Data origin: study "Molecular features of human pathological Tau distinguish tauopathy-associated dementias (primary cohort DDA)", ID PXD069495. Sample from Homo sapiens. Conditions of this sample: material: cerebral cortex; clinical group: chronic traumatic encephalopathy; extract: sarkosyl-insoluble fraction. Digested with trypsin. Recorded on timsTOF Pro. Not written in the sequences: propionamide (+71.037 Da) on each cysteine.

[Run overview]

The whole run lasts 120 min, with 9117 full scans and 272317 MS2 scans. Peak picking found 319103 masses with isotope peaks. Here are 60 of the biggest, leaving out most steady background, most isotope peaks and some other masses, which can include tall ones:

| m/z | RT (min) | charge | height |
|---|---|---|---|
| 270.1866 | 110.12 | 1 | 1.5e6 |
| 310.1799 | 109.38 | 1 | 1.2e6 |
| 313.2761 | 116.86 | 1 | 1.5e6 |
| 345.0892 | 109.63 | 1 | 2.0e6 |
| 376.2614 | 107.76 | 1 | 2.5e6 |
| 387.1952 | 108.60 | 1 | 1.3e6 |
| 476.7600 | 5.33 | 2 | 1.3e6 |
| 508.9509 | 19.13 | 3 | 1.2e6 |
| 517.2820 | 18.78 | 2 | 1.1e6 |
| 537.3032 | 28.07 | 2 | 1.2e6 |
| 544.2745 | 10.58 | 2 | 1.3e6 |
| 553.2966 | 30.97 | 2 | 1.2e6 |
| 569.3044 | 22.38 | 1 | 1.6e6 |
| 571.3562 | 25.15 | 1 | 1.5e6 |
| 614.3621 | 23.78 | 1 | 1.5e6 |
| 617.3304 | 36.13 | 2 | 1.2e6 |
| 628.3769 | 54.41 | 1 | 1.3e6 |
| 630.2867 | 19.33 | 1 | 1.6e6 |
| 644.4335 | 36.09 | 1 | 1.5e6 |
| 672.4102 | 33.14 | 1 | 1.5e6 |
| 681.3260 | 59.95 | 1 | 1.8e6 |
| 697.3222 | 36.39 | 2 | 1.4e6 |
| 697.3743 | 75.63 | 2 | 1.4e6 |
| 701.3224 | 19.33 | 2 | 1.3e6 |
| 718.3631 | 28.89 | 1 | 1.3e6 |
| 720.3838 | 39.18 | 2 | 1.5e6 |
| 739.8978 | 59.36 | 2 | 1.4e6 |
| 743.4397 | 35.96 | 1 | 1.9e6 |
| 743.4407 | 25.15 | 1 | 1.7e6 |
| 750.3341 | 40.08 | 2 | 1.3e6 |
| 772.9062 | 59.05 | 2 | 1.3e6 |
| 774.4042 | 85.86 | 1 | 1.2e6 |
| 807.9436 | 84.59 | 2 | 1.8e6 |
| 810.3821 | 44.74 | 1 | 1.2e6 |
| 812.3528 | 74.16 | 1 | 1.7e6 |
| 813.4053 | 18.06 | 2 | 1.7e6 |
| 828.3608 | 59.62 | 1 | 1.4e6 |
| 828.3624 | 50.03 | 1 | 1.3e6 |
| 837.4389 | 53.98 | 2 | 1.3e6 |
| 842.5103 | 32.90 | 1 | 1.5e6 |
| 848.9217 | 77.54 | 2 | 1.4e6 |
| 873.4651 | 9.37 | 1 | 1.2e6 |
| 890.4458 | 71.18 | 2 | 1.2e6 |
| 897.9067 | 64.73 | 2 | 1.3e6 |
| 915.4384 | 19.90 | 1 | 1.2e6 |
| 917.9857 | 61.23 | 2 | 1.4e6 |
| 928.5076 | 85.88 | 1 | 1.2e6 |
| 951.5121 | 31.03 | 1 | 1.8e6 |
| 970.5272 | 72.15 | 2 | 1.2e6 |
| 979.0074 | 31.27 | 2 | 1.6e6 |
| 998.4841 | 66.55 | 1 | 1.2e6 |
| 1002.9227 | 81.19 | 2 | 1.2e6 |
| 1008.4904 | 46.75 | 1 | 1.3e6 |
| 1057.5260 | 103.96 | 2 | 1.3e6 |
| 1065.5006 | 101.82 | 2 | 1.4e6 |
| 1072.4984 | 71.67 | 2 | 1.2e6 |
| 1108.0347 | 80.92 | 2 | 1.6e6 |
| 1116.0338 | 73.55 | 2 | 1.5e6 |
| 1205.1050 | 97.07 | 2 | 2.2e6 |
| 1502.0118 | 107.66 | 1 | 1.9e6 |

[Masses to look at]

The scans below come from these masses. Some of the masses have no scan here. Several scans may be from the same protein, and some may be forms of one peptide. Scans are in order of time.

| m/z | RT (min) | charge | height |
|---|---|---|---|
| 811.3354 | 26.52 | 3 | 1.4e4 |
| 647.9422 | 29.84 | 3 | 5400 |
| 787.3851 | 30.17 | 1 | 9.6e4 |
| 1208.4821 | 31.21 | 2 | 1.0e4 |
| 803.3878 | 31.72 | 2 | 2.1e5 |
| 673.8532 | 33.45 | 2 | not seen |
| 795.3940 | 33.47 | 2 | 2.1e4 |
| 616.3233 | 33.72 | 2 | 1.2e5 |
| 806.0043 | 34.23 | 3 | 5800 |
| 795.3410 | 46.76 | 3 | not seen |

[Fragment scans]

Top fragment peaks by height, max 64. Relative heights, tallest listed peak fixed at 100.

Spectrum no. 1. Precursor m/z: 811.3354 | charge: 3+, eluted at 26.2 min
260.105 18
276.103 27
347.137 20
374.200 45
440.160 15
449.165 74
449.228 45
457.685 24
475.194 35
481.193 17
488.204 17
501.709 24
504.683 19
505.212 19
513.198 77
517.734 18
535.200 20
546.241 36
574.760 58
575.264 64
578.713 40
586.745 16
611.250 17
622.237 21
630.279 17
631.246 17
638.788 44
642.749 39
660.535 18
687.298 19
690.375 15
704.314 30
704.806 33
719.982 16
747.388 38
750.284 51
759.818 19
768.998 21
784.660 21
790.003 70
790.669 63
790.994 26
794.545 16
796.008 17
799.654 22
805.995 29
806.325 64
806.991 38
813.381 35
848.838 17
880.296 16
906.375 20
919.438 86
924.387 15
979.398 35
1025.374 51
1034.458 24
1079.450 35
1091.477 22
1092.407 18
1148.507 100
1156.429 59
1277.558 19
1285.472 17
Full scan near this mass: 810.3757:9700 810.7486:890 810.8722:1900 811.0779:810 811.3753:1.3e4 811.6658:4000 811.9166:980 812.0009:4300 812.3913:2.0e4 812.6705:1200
Call: M[Oxidation]QAQMQM[Dioxidation]QMQGGDGDGGALGHHV
Probability correct: 0.50
Not ruled out: M[Oxidation]QAQM[Dioxidation]QMQMQGGDGDGGALGHHV [0.35]
Fragment assignments for the leading candidate:
260.105 18 int(QM)
276.103 27 b2
347.137 20 b3
374.200 45 y8^2
440.160 15 ?
449.165 74 ?
449.228 45 y4
457.685 24 ?
475.194 35 b4
481.193 17 ?
488.204 17 ?
501.709 24 ?
504.683 19 ?
505.212 19 ?
513.198 77 ?
517.734 18 y11^2
535.200 20 ?
546.241 36 y12^2
574.760 58 y13^2
575.264 64 y13^2 isotope
578.713 40 ?
586.745 16 ?
611.250 17 ?
622.237 21 ?
630.279 17 y14-NH3^2
631.246 17 ?
638.788 44 y14^2
642.749 39 ?
660.535 18 ?
687.298 19 ?
690.375 15 y7
704.314 30 y15^2
704.806 33 ?
719.982 16 ?
747.388 38 y8
750.284 51 ?
759.818 19 y16-NH3^2
768.998 21 ?
784.660 21 ?
790.003 70 precursor-CH4SO^3
790.669 63 ?
790.994 26 ?
794.545 16 ?
796.008 17 ?
799.654 22 ?
805.995 29 ?
806.325 64 ?
806.991 38 ?
813.381 35 ?
848.838 17 ?
880.296 16 b7-NH3
906.375 20 ?
919.438 86 y10
924.387 15 ?
979.398 35 y19^2
1025.374 51 b8
1034.458 24 y11
1079.450 35 ?
1091.477 22 y12
1092.407 18 ?
1148.507 100 y13
1156.429 59 b9
1277.558 19 ?
1285.472 17 ?

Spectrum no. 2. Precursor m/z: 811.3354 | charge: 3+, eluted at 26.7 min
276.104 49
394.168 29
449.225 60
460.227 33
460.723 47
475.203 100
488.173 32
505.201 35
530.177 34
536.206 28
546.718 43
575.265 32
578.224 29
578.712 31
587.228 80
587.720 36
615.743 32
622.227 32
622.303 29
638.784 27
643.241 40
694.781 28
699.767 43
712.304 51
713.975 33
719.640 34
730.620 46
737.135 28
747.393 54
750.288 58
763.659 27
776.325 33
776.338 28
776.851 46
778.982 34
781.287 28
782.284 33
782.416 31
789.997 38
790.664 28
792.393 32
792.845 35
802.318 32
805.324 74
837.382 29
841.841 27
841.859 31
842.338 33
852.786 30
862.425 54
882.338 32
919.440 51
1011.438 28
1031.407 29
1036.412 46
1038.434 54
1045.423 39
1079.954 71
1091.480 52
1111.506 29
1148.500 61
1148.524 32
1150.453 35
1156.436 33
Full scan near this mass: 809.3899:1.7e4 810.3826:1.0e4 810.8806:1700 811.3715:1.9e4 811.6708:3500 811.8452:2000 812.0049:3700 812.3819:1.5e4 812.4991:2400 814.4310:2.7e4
Call: MQAQM[Dioxidation]QMQM[Oxidation]QGGDGDGGALGHHV
Probability correct: 0.65
Not ruled out: M[Dioxidation]QAQMQMQM[Oxidation]QGGDGDGGALGHHV [0.20]
Fragment assignments for the leading candidate:
276.104 49 ?
394.168 29 ?
449.225 60 y4
460.227 33 y10^2
460.723 47 ?
475.203 100 ?
488.173 32 ?
505.201 35 ?
530.177 34 ?
536.206 28 ?
546.718 43 ?
575.265 32 ?
578.224 29 ?
578.712 31 ?
587.228 80 ?
587.720 36 ?
615.743 32 ?
622.227 32 b5
622.303 29 ?
638.784 27 y14^2
643.241 40 ?
694.781 28 ?
699.767 43 ?
712.304 51 y15^2
713.975 33 ?
719.640 34 ?
730.620 46 ?
737.135 28 ?
747.393 54 y8
750.288 58 b6
763.659 27 ?
776.325 33 ?
776.338 28 y16^2
776.851 46 ?
778.982 34 ?
781.287 28 ?
782.284 33 ?
782.416 31 ?
789.997 38 precursor-CH4SO^3
790.664 28 ?
792.393 32 ?
792.845 35 ?
802.318 32 ?
805.324 74 precursor-H2O^3
837.382 29 ?
841.841 27 ?
841.859 31 y17^2
842.338 33 ?
852.786 30 ?
862.425 54 y9
882.338 32 ?
919.440 51 y10
1011.438 28 ?
1031.407 29 ?
1036.412 46 ?
1038.434 54 ?
1045.423 39 ?
1079.954 71 ?
1091.480 52 y12
1111.506 29 ?
1148.500 61 y13
1148.524 32 ?
1150.453 35 ?
1156.436 33 b9

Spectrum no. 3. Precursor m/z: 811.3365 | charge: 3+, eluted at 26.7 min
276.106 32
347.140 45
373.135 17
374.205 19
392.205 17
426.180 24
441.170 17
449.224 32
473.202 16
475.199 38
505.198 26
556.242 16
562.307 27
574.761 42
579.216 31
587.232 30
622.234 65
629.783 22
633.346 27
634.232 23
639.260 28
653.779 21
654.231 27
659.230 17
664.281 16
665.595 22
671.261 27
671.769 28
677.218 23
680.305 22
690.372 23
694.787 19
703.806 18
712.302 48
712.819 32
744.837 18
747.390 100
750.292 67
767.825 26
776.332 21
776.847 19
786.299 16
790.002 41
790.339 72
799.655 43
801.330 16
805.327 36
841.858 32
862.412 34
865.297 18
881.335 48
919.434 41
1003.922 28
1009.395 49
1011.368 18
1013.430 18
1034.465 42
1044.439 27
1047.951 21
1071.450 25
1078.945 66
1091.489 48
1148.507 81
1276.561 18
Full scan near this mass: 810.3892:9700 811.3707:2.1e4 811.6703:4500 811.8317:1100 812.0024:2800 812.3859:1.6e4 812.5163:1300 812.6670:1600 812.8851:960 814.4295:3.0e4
Call: M[Dioxidation]QAQMQMQM[Oxidation]QGGDGDGGALGHHV
Probability correct: 0.60
Not ruled out: MQAQM[Dioxidation]QMQM[Oxidation]QGGDGDGGALGHHV [0.30]
Fragment assignments for the leading candidate:
276.106 32 ?
347.140 45 ?
373.135 17 ?
374.205 19 y8^2
392.205 17 y3
426.180 24 ?
441.170 17 ?
449.224 32 y4
473.202 16 ?
475.199 38 ?
505.198 26 ?
556.242 16 ?
562.307 27 y5
574.761 42 y13^2
579.216 31 ?
587.232 30 ?
622.234 65 b5
629.783 22 y14-H2O^2
633.346 27 y6
634.232 23 ?
639.260 28 ?
653.779 21 ?
654.231 27 ?
659.230 17 ?
664.281 16 ?
665.595 22 ?
671.261 27 ?
671.769 28 ?
677.218 23 ?
680.305 22 y15-CH4SO^2
690.372 23 y7
694.787 19 ?
703.806 18 ?
712.302 48 y15^2
712.819 32 ?
744.837 18 ?
747.390 100 y8
750.292 67 b6
767.825 26 y16-NH3^2
776.332 21 y16^2
776.847 19 ?
786.299 16 ?
790.002 41 precursor-CH4SO^3
790.339 72 precursor-CH4SO^3 isotope
799.655 43 ?
801.330 16 ?
805.327 36 precursor-H2O^3
841.858 32 y17^2
862.412 34 y9
865.297 18 ?
881.335 48 b7
919.434 41 y10
1003.922 28 ?
1009.395 49 b8
1011.368 18 ?
1013.430 18 ?
1034.465 42 y11
1044.439 27 ?
1047.951 21 ?
1071.450 25 ?
1078.945 66 ?
1091.489 48 y12
1148.507 81 y13
1276.561 18 y14

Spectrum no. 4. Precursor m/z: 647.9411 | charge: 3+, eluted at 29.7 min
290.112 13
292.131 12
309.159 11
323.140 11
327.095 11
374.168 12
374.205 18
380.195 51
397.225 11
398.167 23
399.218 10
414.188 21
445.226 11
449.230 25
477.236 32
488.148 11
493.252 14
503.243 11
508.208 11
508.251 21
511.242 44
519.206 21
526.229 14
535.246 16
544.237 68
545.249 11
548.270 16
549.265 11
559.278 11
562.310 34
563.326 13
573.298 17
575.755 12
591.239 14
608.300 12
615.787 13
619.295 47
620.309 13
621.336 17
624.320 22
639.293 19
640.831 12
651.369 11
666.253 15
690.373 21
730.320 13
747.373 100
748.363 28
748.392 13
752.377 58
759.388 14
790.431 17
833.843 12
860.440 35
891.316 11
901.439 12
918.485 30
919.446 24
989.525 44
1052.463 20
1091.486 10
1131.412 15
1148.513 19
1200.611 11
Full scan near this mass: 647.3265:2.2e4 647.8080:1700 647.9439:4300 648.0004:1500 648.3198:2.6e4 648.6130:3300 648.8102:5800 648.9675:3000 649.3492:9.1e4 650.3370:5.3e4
Call: MQMQM[Oxidation]QGGDGDGGALGHHV
Probability correct: 0.80
Not ruled out: MQM[Oxidation]QMQGGDGDGGALGHHV [0.15]
Fragment assignments for the leading candidate:
290.112 13 ?
292.131 12 ?
309.159 11 ?
323.140 11 ?
327.095 11 ?
374.168 12 ?
374.205 18 y8^2
380.195 51 ?
397.225 11 ?
398.167 23 ?
399.218 10 ?
414.188 21 ?
445.226 11 ?
449.230 25 y4
477.236 32 ?
488.148 11 ?
493.252 14 ?
503.243 11 ?
508.208 11 ?
508.251 21 ?
511.242 44 ?
519.206 21 b4
526.229 14 ?
535.246 16 ?
544.237 68 ?
545.249 11 ?
548.270 16 ?
549.265 11 ?
559.278 11 ?
562.310 34 y5
563.326 13 ?
573.298 17 ?
575.755 12 ?
591.239 14 ?
608.300 12 ?
615.787 13 ?
619.295 47 ?
620.309 13 ?
621.336 17 ?
624.320 22 ?
639.293 19 ?
640.831 12 ?
651.369 11 ?
666.253 15 b5
690.373 21 y7
730.320 13 ?
747.373 100 ?
748.363 28 ?
748.392 13 ?
752.377 58 ?
759.388 14 ?
790.431 17 ?
833.843 12 ?
860.440 35 ?
891.316 11 b8-NH3
901.439 12 y10-H2O
918.485 30 ?
919.446 24 y10
989.525 44 ?
1052.463 20 ?
1091.486 10 y12
1131.412 15 ?
1148.513 19 y13
1200.611 11 ?

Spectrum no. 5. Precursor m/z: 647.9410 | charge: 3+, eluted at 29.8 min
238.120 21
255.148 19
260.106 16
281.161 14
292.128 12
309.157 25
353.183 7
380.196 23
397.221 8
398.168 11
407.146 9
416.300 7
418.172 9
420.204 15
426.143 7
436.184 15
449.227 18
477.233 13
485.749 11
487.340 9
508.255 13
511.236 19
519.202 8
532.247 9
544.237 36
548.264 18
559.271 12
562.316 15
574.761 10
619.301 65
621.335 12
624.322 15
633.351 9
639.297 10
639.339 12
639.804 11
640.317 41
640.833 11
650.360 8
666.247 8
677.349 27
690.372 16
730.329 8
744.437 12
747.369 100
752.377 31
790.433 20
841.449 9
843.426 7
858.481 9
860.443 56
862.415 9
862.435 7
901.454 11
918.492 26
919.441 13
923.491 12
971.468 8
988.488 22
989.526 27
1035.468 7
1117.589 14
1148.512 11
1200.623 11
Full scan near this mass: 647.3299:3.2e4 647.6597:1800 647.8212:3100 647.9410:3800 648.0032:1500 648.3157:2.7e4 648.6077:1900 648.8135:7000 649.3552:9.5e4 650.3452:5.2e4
Call: MQM[Oxidation]QMQGGDGDGGALGHHV
Probability correct: 0.50
Not ruled out: MQMQM[Oxidation]QGGDGDGGALGHHV [0.35]
Fragment assignments for the leading candidate:
238.120 21 ?
255.148 19 y2
260.106 16 b2
281.161 14 ?
292.128 12 ?
309.157 25 ?
353.183 7 ?
380.196 23 ?
397.221 8 ?
398.168 11 ?
407.146 9 b3
416.300 7 ?
418.172 9 ?
420.204 15 ?
426.143 7 ?
436.184 15 ?
449.227 18 y4
477.233 13 ?
485.749 11 ?
487.340 9 ?
508.255 13 ?
511.236 19 ?
519.202 8 ?
532.247 9 ?
544.237 36 ?
548.264 18 ?
559.271 12 ?
562.316 15 y5
574.761 10 y13^2
619.301 65 ?
621.335 12 ?
624.322 15 ?
633.351 9 y6
639.297 10 ?
639.339 12 ?
639.804 11 ?
640.317 41 ?
640.833 11 ?
650.360 8 ?
666.247 8 b5
677.349 27 ?
690.372 16 y7
730.329 8 ?
744.437 12 ?
747.369 100 ?
752.377 31 ?
790.433 20 ?
841.449 9 ?
843.426 7 ?
858.481 9 ?
860.443 56 ?
862.415 9 y9
862.435 7 ?
901.454 11 ?
918.492 26 ?
919.441 13 y10
923.491 12 ?
971.468 8 ?
988.488 22 ?
989.526 27 ?
1035.468 7 ?
1117.589 14 ?
1148.512 11 y13
1200.623 11 ?

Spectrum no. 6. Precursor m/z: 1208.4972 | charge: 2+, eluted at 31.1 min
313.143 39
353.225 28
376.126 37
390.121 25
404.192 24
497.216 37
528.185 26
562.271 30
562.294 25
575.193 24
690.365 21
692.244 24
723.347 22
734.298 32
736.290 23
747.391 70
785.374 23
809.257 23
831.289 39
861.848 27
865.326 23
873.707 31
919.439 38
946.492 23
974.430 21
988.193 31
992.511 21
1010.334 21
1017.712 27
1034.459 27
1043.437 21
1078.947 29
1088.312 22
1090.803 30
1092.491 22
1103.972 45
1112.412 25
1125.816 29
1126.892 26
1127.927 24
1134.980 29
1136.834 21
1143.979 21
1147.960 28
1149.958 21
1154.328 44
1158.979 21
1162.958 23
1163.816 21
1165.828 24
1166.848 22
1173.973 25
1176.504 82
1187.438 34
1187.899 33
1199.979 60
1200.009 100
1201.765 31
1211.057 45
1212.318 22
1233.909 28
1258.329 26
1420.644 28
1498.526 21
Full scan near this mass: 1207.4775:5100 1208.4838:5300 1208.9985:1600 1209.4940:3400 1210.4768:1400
Call: MQAQM[Oxidation]QMQM[Oxidation]QGGDGDGGALGHHV
Probability correct: 0.75
Not ruled out: MQAQM[Oxidation]QM[Oxidation]QMQGGDGDGGALGHHV [0.05]
Fragment assignments for the leading candidate:
313.143 39 ?
353.225 28 ?
376.126 37 ?
390.121 25 ?
404.192 24 ?
497.216 37 ?
528.185 26 ?
562.271 30 ?
562.294 25 ?
575.193 24 ?
690.365 21 y7
692.244 24 ?
723.347 22 ?
734.298 32 b6
736.290 23 ?
747.391 70 y8
785.374 23 ?
809.257 23 ?
831.289 39 ?
861.848 27 ?
865.326 23 b7
873.707 31 ?
919.439 38 y10
946.492 23 ?
974.430 21 ?
988.193 31 ?
992.511 21 ?
1010.334 21 ?
1017.712 27 ?
1034.459 27 y11
1043.437 21 y20^2
1078.947 29 y21^2
1088.312 22 ?
1090.803 30 ?
1092.491 22 ?
1103.972 45 ?
1112.412 25 ?
1125.816 29 ?
1126.892 26 ?
1127.927 24 ?
1134.980 29 ?
1136.834 21 ?
1143.979 21 ?
1147.960 28 ?
1149.958 21 b22^2
1154.328 44 ?
1158.979 21 ?
1162.958 23 ?
1163.816 21 ?
1165.828 24 ?
1166.848 22 ?
1173.973 25 ?
1176.504 82 precursor-CH4SO^2
1187.438 34 ?
1187.899 33 ?
1199.979 60 precursor-NH3^2
1200.009 100 ?
1201.765 31 ?
1211.057 45 ?
1212.318 22 ?
1233.909 28 ?
1258.329 26 ?
1420.644 28 ?
1498.526 21 ?

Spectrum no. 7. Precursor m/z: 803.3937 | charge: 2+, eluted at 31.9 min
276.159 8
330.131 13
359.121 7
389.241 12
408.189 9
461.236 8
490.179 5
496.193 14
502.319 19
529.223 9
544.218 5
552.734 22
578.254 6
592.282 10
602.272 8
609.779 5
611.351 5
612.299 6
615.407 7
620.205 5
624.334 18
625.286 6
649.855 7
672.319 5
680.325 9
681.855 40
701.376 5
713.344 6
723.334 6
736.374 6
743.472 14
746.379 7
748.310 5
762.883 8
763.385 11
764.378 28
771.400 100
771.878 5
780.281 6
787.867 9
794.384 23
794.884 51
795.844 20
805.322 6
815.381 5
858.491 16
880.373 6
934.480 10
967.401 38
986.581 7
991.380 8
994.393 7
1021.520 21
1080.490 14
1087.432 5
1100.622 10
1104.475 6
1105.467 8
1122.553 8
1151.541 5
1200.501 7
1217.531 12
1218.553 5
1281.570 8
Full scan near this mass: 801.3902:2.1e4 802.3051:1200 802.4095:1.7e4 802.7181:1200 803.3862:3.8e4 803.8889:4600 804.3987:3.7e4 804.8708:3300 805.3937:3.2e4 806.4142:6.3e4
Call: NEDM[Oxidation]NKDQILLEK
Probability correct: 0.99
Fragment assignments:
276.159 8 y2
330.131 13 ?
359.121 7 b3
389.241 12 y3
408.189 9 ?
461.236 8 ?
490.179 5 ?
496.193 14 b8^2
502.319 19 y4
529.223 9 ?
544.218 5 b9-NH3^2
552.734 22 b9^2
578.254 6 ?
592.282 10 ?
602.272 8 ?
609.779 5 ?
611.351 5 ?
612.299 6 ?
615.407 7 y5
620.205 5 b5
624.334 18 y10^2
625.286 6 ?
649.855 7 y11-CH4SO^2
672.319 5 ?
680.325 9 ?
681.855 40 y11^2
701.376 5 ?
713.344 6 ?
723.334 6 ?
736.374 6 ?
743.472 14 y6
746.379 7 y12^2
748.310 5 ?
762.883 8 ?
763.385 11 ?
764.378 28 ?
771.400 100 precursor-CH4SO^2
771.878 5 ?
780.281 6 ?
787.867 9 ?
794.384 23 precursor-H2O^2
794.884 51 precursor-NH3^2
795.844 20 ?
805.322 6 ?
815.381 5 ?
858.491 16 y7
880.373 6 ?
934.480 10 ?
967.401 38 ?
986.581 7 y8
991.380 8 b8
994.393 7 ?
1021.520 21 ?
1080.490 14 ?
1087.432 5 b9-NH3
1100.622 10 y9
1104.475 6 b9
1105.467 8 ?
1122.553 8 ?
1151.541 5 ?
1200.501 7 b10-NH3
1217.531 12 b10
1218.553 5 ?
1281.570 8 ?

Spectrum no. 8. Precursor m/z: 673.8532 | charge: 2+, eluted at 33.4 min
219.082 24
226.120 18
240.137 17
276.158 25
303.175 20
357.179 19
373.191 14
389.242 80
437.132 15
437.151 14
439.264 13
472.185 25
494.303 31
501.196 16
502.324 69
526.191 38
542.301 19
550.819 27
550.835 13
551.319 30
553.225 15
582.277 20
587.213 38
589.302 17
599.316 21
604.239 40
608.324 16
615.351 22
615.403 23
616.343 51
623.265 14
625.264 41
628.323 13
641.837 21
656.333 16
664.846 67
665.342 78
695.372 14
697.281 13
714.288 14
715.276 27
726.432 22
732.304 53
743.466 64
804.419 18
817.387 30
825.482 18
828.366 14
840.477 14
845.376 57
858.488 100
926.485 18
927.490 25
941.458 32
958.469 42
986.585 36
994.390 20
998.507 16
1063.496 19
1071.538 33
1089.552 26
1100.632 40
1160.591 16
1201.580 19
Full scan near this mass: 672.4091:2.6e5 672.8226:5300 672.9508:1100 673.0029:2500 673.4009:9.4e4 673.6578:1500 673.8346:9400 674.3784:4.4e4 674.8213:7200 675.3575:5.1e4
Compared with scan 7, this peptide measures about 259.08 Da lighter. The peaks in common include scan 7's y2, y3, y4, y5, y6, y7, y8 and y9. Moved by the same mass: scan 7's b8 to 732.30 (b6 here), b9 to 845.38 (b7 here), b10 to 958.47 (b8 here).
Call: DMNKDQILLEK
Probability correct: 0.99
Fragment assignments:
219.082 24 a2
226.120 18 ?
240.137 17 ?
276.158 25 y2
303.175 20 ?
357.179 19 int(DQI)
373.191 14 ?
389.242 80 y3
437.132 15 ?
437.151 14 ?
439.264 13 ?
472.185 25 b4-NH3
494.303 31 ?
501.196 16 ?
502.324 69 y4
526.191 38 ?
542.301 19 y9-NH3^2
550.819 27 y9^2
550.835 13 ?
551.319 30 y9^2 isotope
553.225 15 ?
582.277 20 ?
587.213 38 b5-NH3
589.302 17 ?
599.316 21 ?
604.239 40 b5
608.324 16 ?
615.351 22 ?
615.403 23 y5
616.343 51 y10^2
623.265 14 ?
625.264 41 ?
628.323 13 ?
641.837 21 ?
656.333 16 ?
664.846 67 precursor-H2O^2
665.342 78 precursor-NH3^2
695.372 14 ?
697.281 13 ?
714.288 14 b6-H2O
715.276 27 b6-NH3
726.432 22 y6-NH3
732.304 53 b6
743.466 64 y6
804.419 18 ?
817.387 30 a7
825.482 18 ?
828.366 14 b7-NH3
840.477 14 y7-H2O
845.376 57 b7
858.488 100 y7
926.485 18 ?
927.490 25 ?
941.458 32 b8-NH3
958.469 42 b8
986.585 36 y8
994.390 20 ?
998.507 16 ?
1063.496 19 ?
1071.538 33 b9
1089.552 26 ?
1100.632 40 y9
1160.591 16 ?
1201.580 19 ?

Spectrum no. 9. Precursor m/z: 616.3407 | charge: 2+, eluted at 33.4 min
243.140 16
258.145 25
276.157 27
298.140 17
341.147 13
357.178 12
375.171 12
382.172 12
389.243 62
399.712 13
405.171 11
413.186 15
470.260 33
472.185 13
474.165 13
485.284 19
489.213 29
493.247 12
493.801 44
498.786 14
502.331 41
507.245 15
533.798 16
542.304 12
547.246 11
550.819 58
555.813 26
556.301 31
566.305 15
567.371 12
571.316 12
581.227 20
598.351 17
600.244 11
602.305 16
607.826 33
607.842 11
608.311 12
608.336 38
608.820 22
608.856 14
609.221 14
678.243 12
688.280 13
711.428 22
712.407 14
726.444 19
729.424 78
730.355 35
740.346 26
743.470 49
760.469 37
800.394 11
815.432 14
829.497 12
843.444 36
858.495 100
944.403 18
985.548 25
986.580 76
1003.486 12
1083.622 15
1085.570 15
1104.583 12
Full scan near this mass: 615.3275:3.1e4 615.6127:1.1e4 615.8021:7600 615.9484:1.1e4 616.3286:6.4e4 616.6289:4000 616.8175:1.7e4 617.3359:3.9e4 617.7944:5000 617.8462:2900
Relative to scan 8, the neutral mass is about 115.03 Da lighter. The peaks in common include that scan's y2, y3, y4, y6, y7, y8 and y9^2. Shifted by that mass: scan 8's b5 to 489.21 (b4 here), b7 to 730.36 (b6 here), b8 to 843.44 (b7 here).
Call: MNKDQILLEK
Probability correct: 0.99
Fragment assignments:
243.140 16 ?
258.145 25 y2-H2O
276.157 27 y2
298.140 17 ?
341.147 13 ?
357.178 12 int(DQI)
375.171 12 ?
382.172 12 ?
389.243 62 y3
399.712 13 ?
405.171 11 ?
413.186 15 ?
470.260 33 b8-NH3^2
472.185 13 b4-NH3
474.165 13 ?
485.284 19 y8-NH3^2
489.213 29 b4
493.247 12 ?
493.801 44 y8^2
498.786 14 ?
502.331 41 y4
507.245 15 ?
533.798 16 ?
542.304 12 y9-NH3^2
547.246 11 ?
550.819 58 y9^2
555.813 26 ?
556.301 31 ?
566.305 15 ?
567.371 12 ?
571.316 12 ?
581.227 20 ?
598.351 17 ?
600.244 11 b5-NH3
602.305 16 ?
607.826 33 precursor-NH3^2
607.842 11 ?
608.311 12 ?
608.336 38 ?
608.820 22 ?
608.856 14 ?
609.221 14 ?
678.243 12 ?
688.280 13 ?
711.428 22 ?
712.407 14 ?
726.444 19 y6-NH3
729.424 78 ?
730.355 35 b6
740.346 26 ?
743.470 49 y6
760.469 37 ?
800.394 11 ?
815.432 14 ?
829.497 12 ?
843.444 36 b7
858.495 100 y7
944.403 18 ?
985.548 25 ?
986.580 76 y8
1003.486 12 ?
1083.622 15 y9-NH3
1085.570 15 b9
1104.583 12 ?

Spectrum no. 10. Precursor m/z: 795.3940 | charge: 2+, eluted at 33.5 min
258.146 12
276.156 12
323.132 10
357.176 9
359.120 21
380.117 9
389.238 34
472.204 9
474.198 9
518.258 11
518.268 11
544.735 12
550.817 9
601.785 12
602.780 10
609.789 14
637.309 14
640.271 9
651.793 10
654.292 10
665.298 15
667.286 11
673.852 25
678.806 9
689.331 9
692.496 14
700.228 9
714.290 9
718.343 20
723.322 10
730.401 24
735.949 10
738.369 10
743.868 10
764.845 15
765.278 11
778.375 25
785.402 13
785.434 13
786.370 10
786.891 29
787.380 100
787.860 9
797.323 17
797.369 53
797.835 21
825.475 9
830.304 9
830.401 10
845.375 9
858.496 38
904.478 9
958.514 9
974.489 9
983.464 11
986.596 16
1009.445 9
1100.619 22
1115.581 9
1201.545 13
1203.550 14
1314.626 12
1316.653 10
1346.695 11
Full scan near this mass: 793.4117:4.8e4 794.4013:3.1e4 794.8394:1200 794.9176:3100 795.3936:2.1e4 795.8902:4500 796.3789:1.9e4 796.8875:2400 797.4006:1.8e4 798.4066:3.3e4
Compared with scan 7, the neutral mass is about 16.00 Da lighter. Recurring here: scan 7's b3, y2, y3, y7, y8 and y9. Shifted by that mass, divided by the ion's charge: that scan's b9^2 to 544.74, b10 to 1201.55, y11^2 to 673.85, y12^2 to 738.37.
Call: NEDMNKDQILLEK
Probability correct: 0.99
Fragment assignments:
258.146 12 y2-H2O
276.156 12 y2
323.132 10 ?
357.176 9 int(DQI)
359.120 21 b3
380.117 9 ?
389.238 34 y3
472.204 9 ?
474.198 9 ?
518.258 11 ?
518.268 11 ?
544.735 12 b9^2
550.817 9 y9^2
601.785 12 ?
602.780 10 ?
609.789 14 ?
637.309 14 ?
640.271 9 ?
651.793 10 ?
654.292 10 ?
665.298 15 ?
667.286 11 ?
673.852 25 y11^2
678.806 9 ?
689.331 9 ?
692.496 14 ?
700.228 9 ?
714.290 9 b6-H2O
718.343 20 ?
723.322 10 ?
730.401 24 ?
735.949 10 ?
738.369 10 y12^2
743.868 10 ?
764.845 15 ?
765.278 11 ?
778.375 25 ?
785.402 13 ?
785.434 13 ?
786.370 10 ?
786.891 29 precursor-NH3^2
787.380 100 ?
787.860 9 ?
797.323 17 ?
797.369 53 ?
797.835 21 ?
825.475 9 ?
830.304 9 b7-NH3
830.401 10 ?
845.375 9 ?
858.496 38 y7
904.478 9 ?
958.514 9 ?
974.489 9 ?
983.464 11 ?
986.596 16 y8
1009.445 9 ?
1100.619 22 y9
1115.581 9 ?
1201.545 13 b10
1203.550 14 ?
1314.626 12 b11
1316.653 10 ?
1346.695 11 y11

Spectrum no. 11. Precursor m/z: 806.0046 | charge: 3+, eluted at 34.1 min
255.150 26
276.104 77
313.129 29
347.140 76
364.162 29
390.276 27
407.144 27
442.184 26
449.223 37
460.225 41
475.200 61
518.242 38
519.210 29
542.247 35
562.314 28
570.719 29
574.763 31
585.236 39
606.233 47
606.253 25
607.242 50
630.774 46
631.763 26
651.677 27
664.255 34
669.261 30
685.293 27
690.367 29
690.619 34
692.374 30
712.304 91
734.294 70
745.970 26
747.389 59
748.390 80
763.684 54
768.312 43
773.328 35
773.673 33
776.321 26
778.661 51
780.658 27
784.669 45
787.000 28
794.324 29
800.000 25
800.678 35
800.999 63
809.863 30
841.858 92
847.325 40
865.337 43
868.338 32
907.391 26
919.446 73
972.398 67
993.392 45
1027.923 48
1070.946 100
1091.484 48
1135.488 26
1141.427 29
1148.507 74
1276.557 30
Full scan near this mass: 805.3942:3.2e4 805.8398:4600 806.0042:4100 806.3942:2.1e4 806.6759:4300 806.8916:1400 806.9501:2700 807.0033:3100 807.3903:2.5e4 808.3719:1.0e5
Call: M[Oxidation]QAQMQMQM[Oxidation]QGGDGDGGALGHHV
Probability correct: 0.99
Fragment assignments:
255.150 26 y2
276.104 77 b2
313.129 29 ?
347.140 76 b3
364.162 29 ?
390.276 27 ?
407.144 27 int(MQM[Oxidation])
442.184 26 ?
449.223 37 y4
460.225 41 y10^2
475.200 61 b4
518.242 38 ?
519.210 29 ?
542.247 35 ?
562.314 28 y5
570.719 29 ?
574.763 31 y13^2
585.236 39 ?
606.233 47 b5
606.253 25 ?
607.242 50 ?
630.774 46 ?
631.763 26 ?
651.677 27 ?
664.255 34 ?
669.261 30 ?
685.293 27 ?
690.367 29 y7
690.619 34 y20^3
692.374 30 ?
712.304 91 y15^2
734.294 70 b6
745.970 26 ?
747.389 59 y8
748.390 80 ?
763.684 54 ?
768.312 43 ?
773.328 35 ?
773.673 33 ?
776.321 26 y16^2
778.661 51 ?
780.658 27 ?
784.669 45 precursor-CH4SO^3
787.000 28 ?
794.324 29 ?
800.000 25 precursor-H2O^3
800.678 35 ?
800.999 63 ?
809.863 30 ?
841.858 92 y17^2
847.325 40 b7-H2O
865.337 43 b7
868.338 32 ?
907.391 26 ?
919.446 73 y10
972.398 67 ?
993.392 45 b8
1027.923 48 ?
1070.946 100 y21^2
1091.484 48 y12
1135.488 26 ?
1141.427 29 b22-NH3^2
1148.507 74 y13
1276.557 30 y14

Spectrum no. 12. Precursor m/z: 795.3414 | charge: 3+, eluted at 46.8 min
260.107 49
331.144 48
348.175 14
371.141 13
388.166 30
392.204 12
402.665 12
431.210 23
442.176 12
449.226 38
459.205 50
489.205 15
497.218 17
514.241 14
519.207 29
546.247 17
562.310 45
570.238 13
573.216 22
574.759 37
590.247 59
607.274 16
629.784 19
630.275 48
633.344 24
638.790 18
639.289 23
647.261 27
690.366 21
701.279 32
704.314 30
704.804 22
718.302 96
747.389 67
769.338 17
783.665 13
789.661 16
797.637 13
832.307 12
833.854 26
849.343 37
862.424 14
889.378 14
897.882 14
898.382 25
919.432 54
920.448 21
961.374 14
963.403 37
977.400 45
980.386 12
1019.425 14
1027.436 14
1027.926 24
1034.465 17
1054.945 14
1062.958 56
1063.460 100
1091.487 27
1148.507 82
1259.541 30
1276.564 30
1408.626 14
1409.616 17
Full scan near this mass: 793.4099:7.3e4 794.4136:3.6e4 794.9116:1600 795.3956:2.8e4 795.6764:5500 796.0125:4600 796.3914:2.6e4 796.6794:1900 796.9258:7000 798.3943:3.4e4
Compared with scan 11, the neutral mass is about 31.99 Da lighter. Shared peaks include scan 11's y5, y7, y8, y10, y12, y13, y13^2 and y14.
Call: MQAQMQMQMQGGDGDGGALGHHV
Probability correct: 0.99
Fragment assignments:
260.107 49 b2
331.144 48 b3
348.175 14 ?
371.141 13 ?
388.166 30 int(QMQ)
392.204 12 y3
402.665 12 ?
431.210 23 a4
442.176 12 b4-NH3
449.226 38 y4
459.205 50 b4
489.205 15 ?
497.218 17 ?
514.241 14 ?
519.207 29 int(QMQM)
546.247 17 y12^2
562.310 45 y5
570.238 13 ?
573.216 22 b5-NH3
574.759 37 y13^2
590.247 59 b5
607.274 16 ?
629.784 19 y14-H2O^2
630.275 48 y14-NH3^2
633.344 24 y6
638.790 18 y14^2
639.289 23 y14^2 isotope
647.261 27 ?
690.366 21 y7
701.279 32 b6-NH3
704.314 30 y15^2
704.804 22 ?
718.302 96 b6
747.389 67 y8
769.338 17 ?
783.665 13 ?
789.661 16 precursor-NH3^3
797.637 13 ?
832.307 12 b7-NH3
833.854 26 y17^2
849.343 37 b7
862.424 14 y9
889.378 14 y18-NH3^2
897.882 14 y18^2
898.382 25 y18^2 isotope
919.432 54 y10
920.448 21 ?
961.374 14 ?
963.403 37 y19^2
977.400 45 b8
980.386 12 ?
1019.425 14 ?
1027.436 14 y20^2
1027.926 24 ?
1034.465 17 y11
1054.945 14 ?
1062.958 56 y21^2
1063.460 100 y21^2 isotope
1091.487 27 y12
1148.507 82 y13
1259.541 30 y14-NH3
1276.564 30 y14
1408.626 14 ?
1409.616 17 ?

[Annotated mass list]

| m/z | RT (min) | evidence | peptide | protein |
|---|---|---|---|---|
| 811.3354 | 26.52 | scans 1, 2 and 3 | MQAQM[Dioxidation]QMQM[Oxidation]QGGDGDGGALGHHV (site uncertain) | SEPTIN2 |
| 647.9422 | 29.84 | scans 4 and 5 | MQMQM[Oxidation]QGGDGDGGALGHHV (site uncertain) | SEPTIN2 |
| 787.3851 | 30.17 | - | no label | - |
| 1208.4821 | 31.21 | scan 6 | MQAQM[Oxidation]QMQM[Oxidation]QGGDGDGGALGHHV (site uncertain) | SEPTIN2 |
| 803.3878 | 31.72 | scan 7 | NEDM[Oxidation]NKDQILLEK | SEPTIN2 |
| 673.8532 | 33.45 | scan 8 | DMNKDQILLEK | SEPTIN2 |
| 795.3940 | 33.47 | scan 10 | NEDMNKDQILLEK | SEPTIN2 |
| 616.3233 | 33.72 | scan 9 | MNKDQILLEK | SEPTIN2 |
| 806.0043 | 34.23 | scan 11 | M[Oxidation]QAQMQMQM[Oxidation]QGGDGDGGALGHHV | SEPTIN2 |
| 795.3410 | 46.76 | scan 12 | MQAQMQMQMQGGDGDGGALGHHV | SEPTIN2 |

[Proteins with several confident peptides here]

- Scans 1, 2, 3, 4, 5, 6, 7, 8, 9, 10, 11 and 12: 5 peptides of Septin-2 (SEPTIN2, Q15019). These scans cover residues 313-325 and 339-361 of its 361 residues.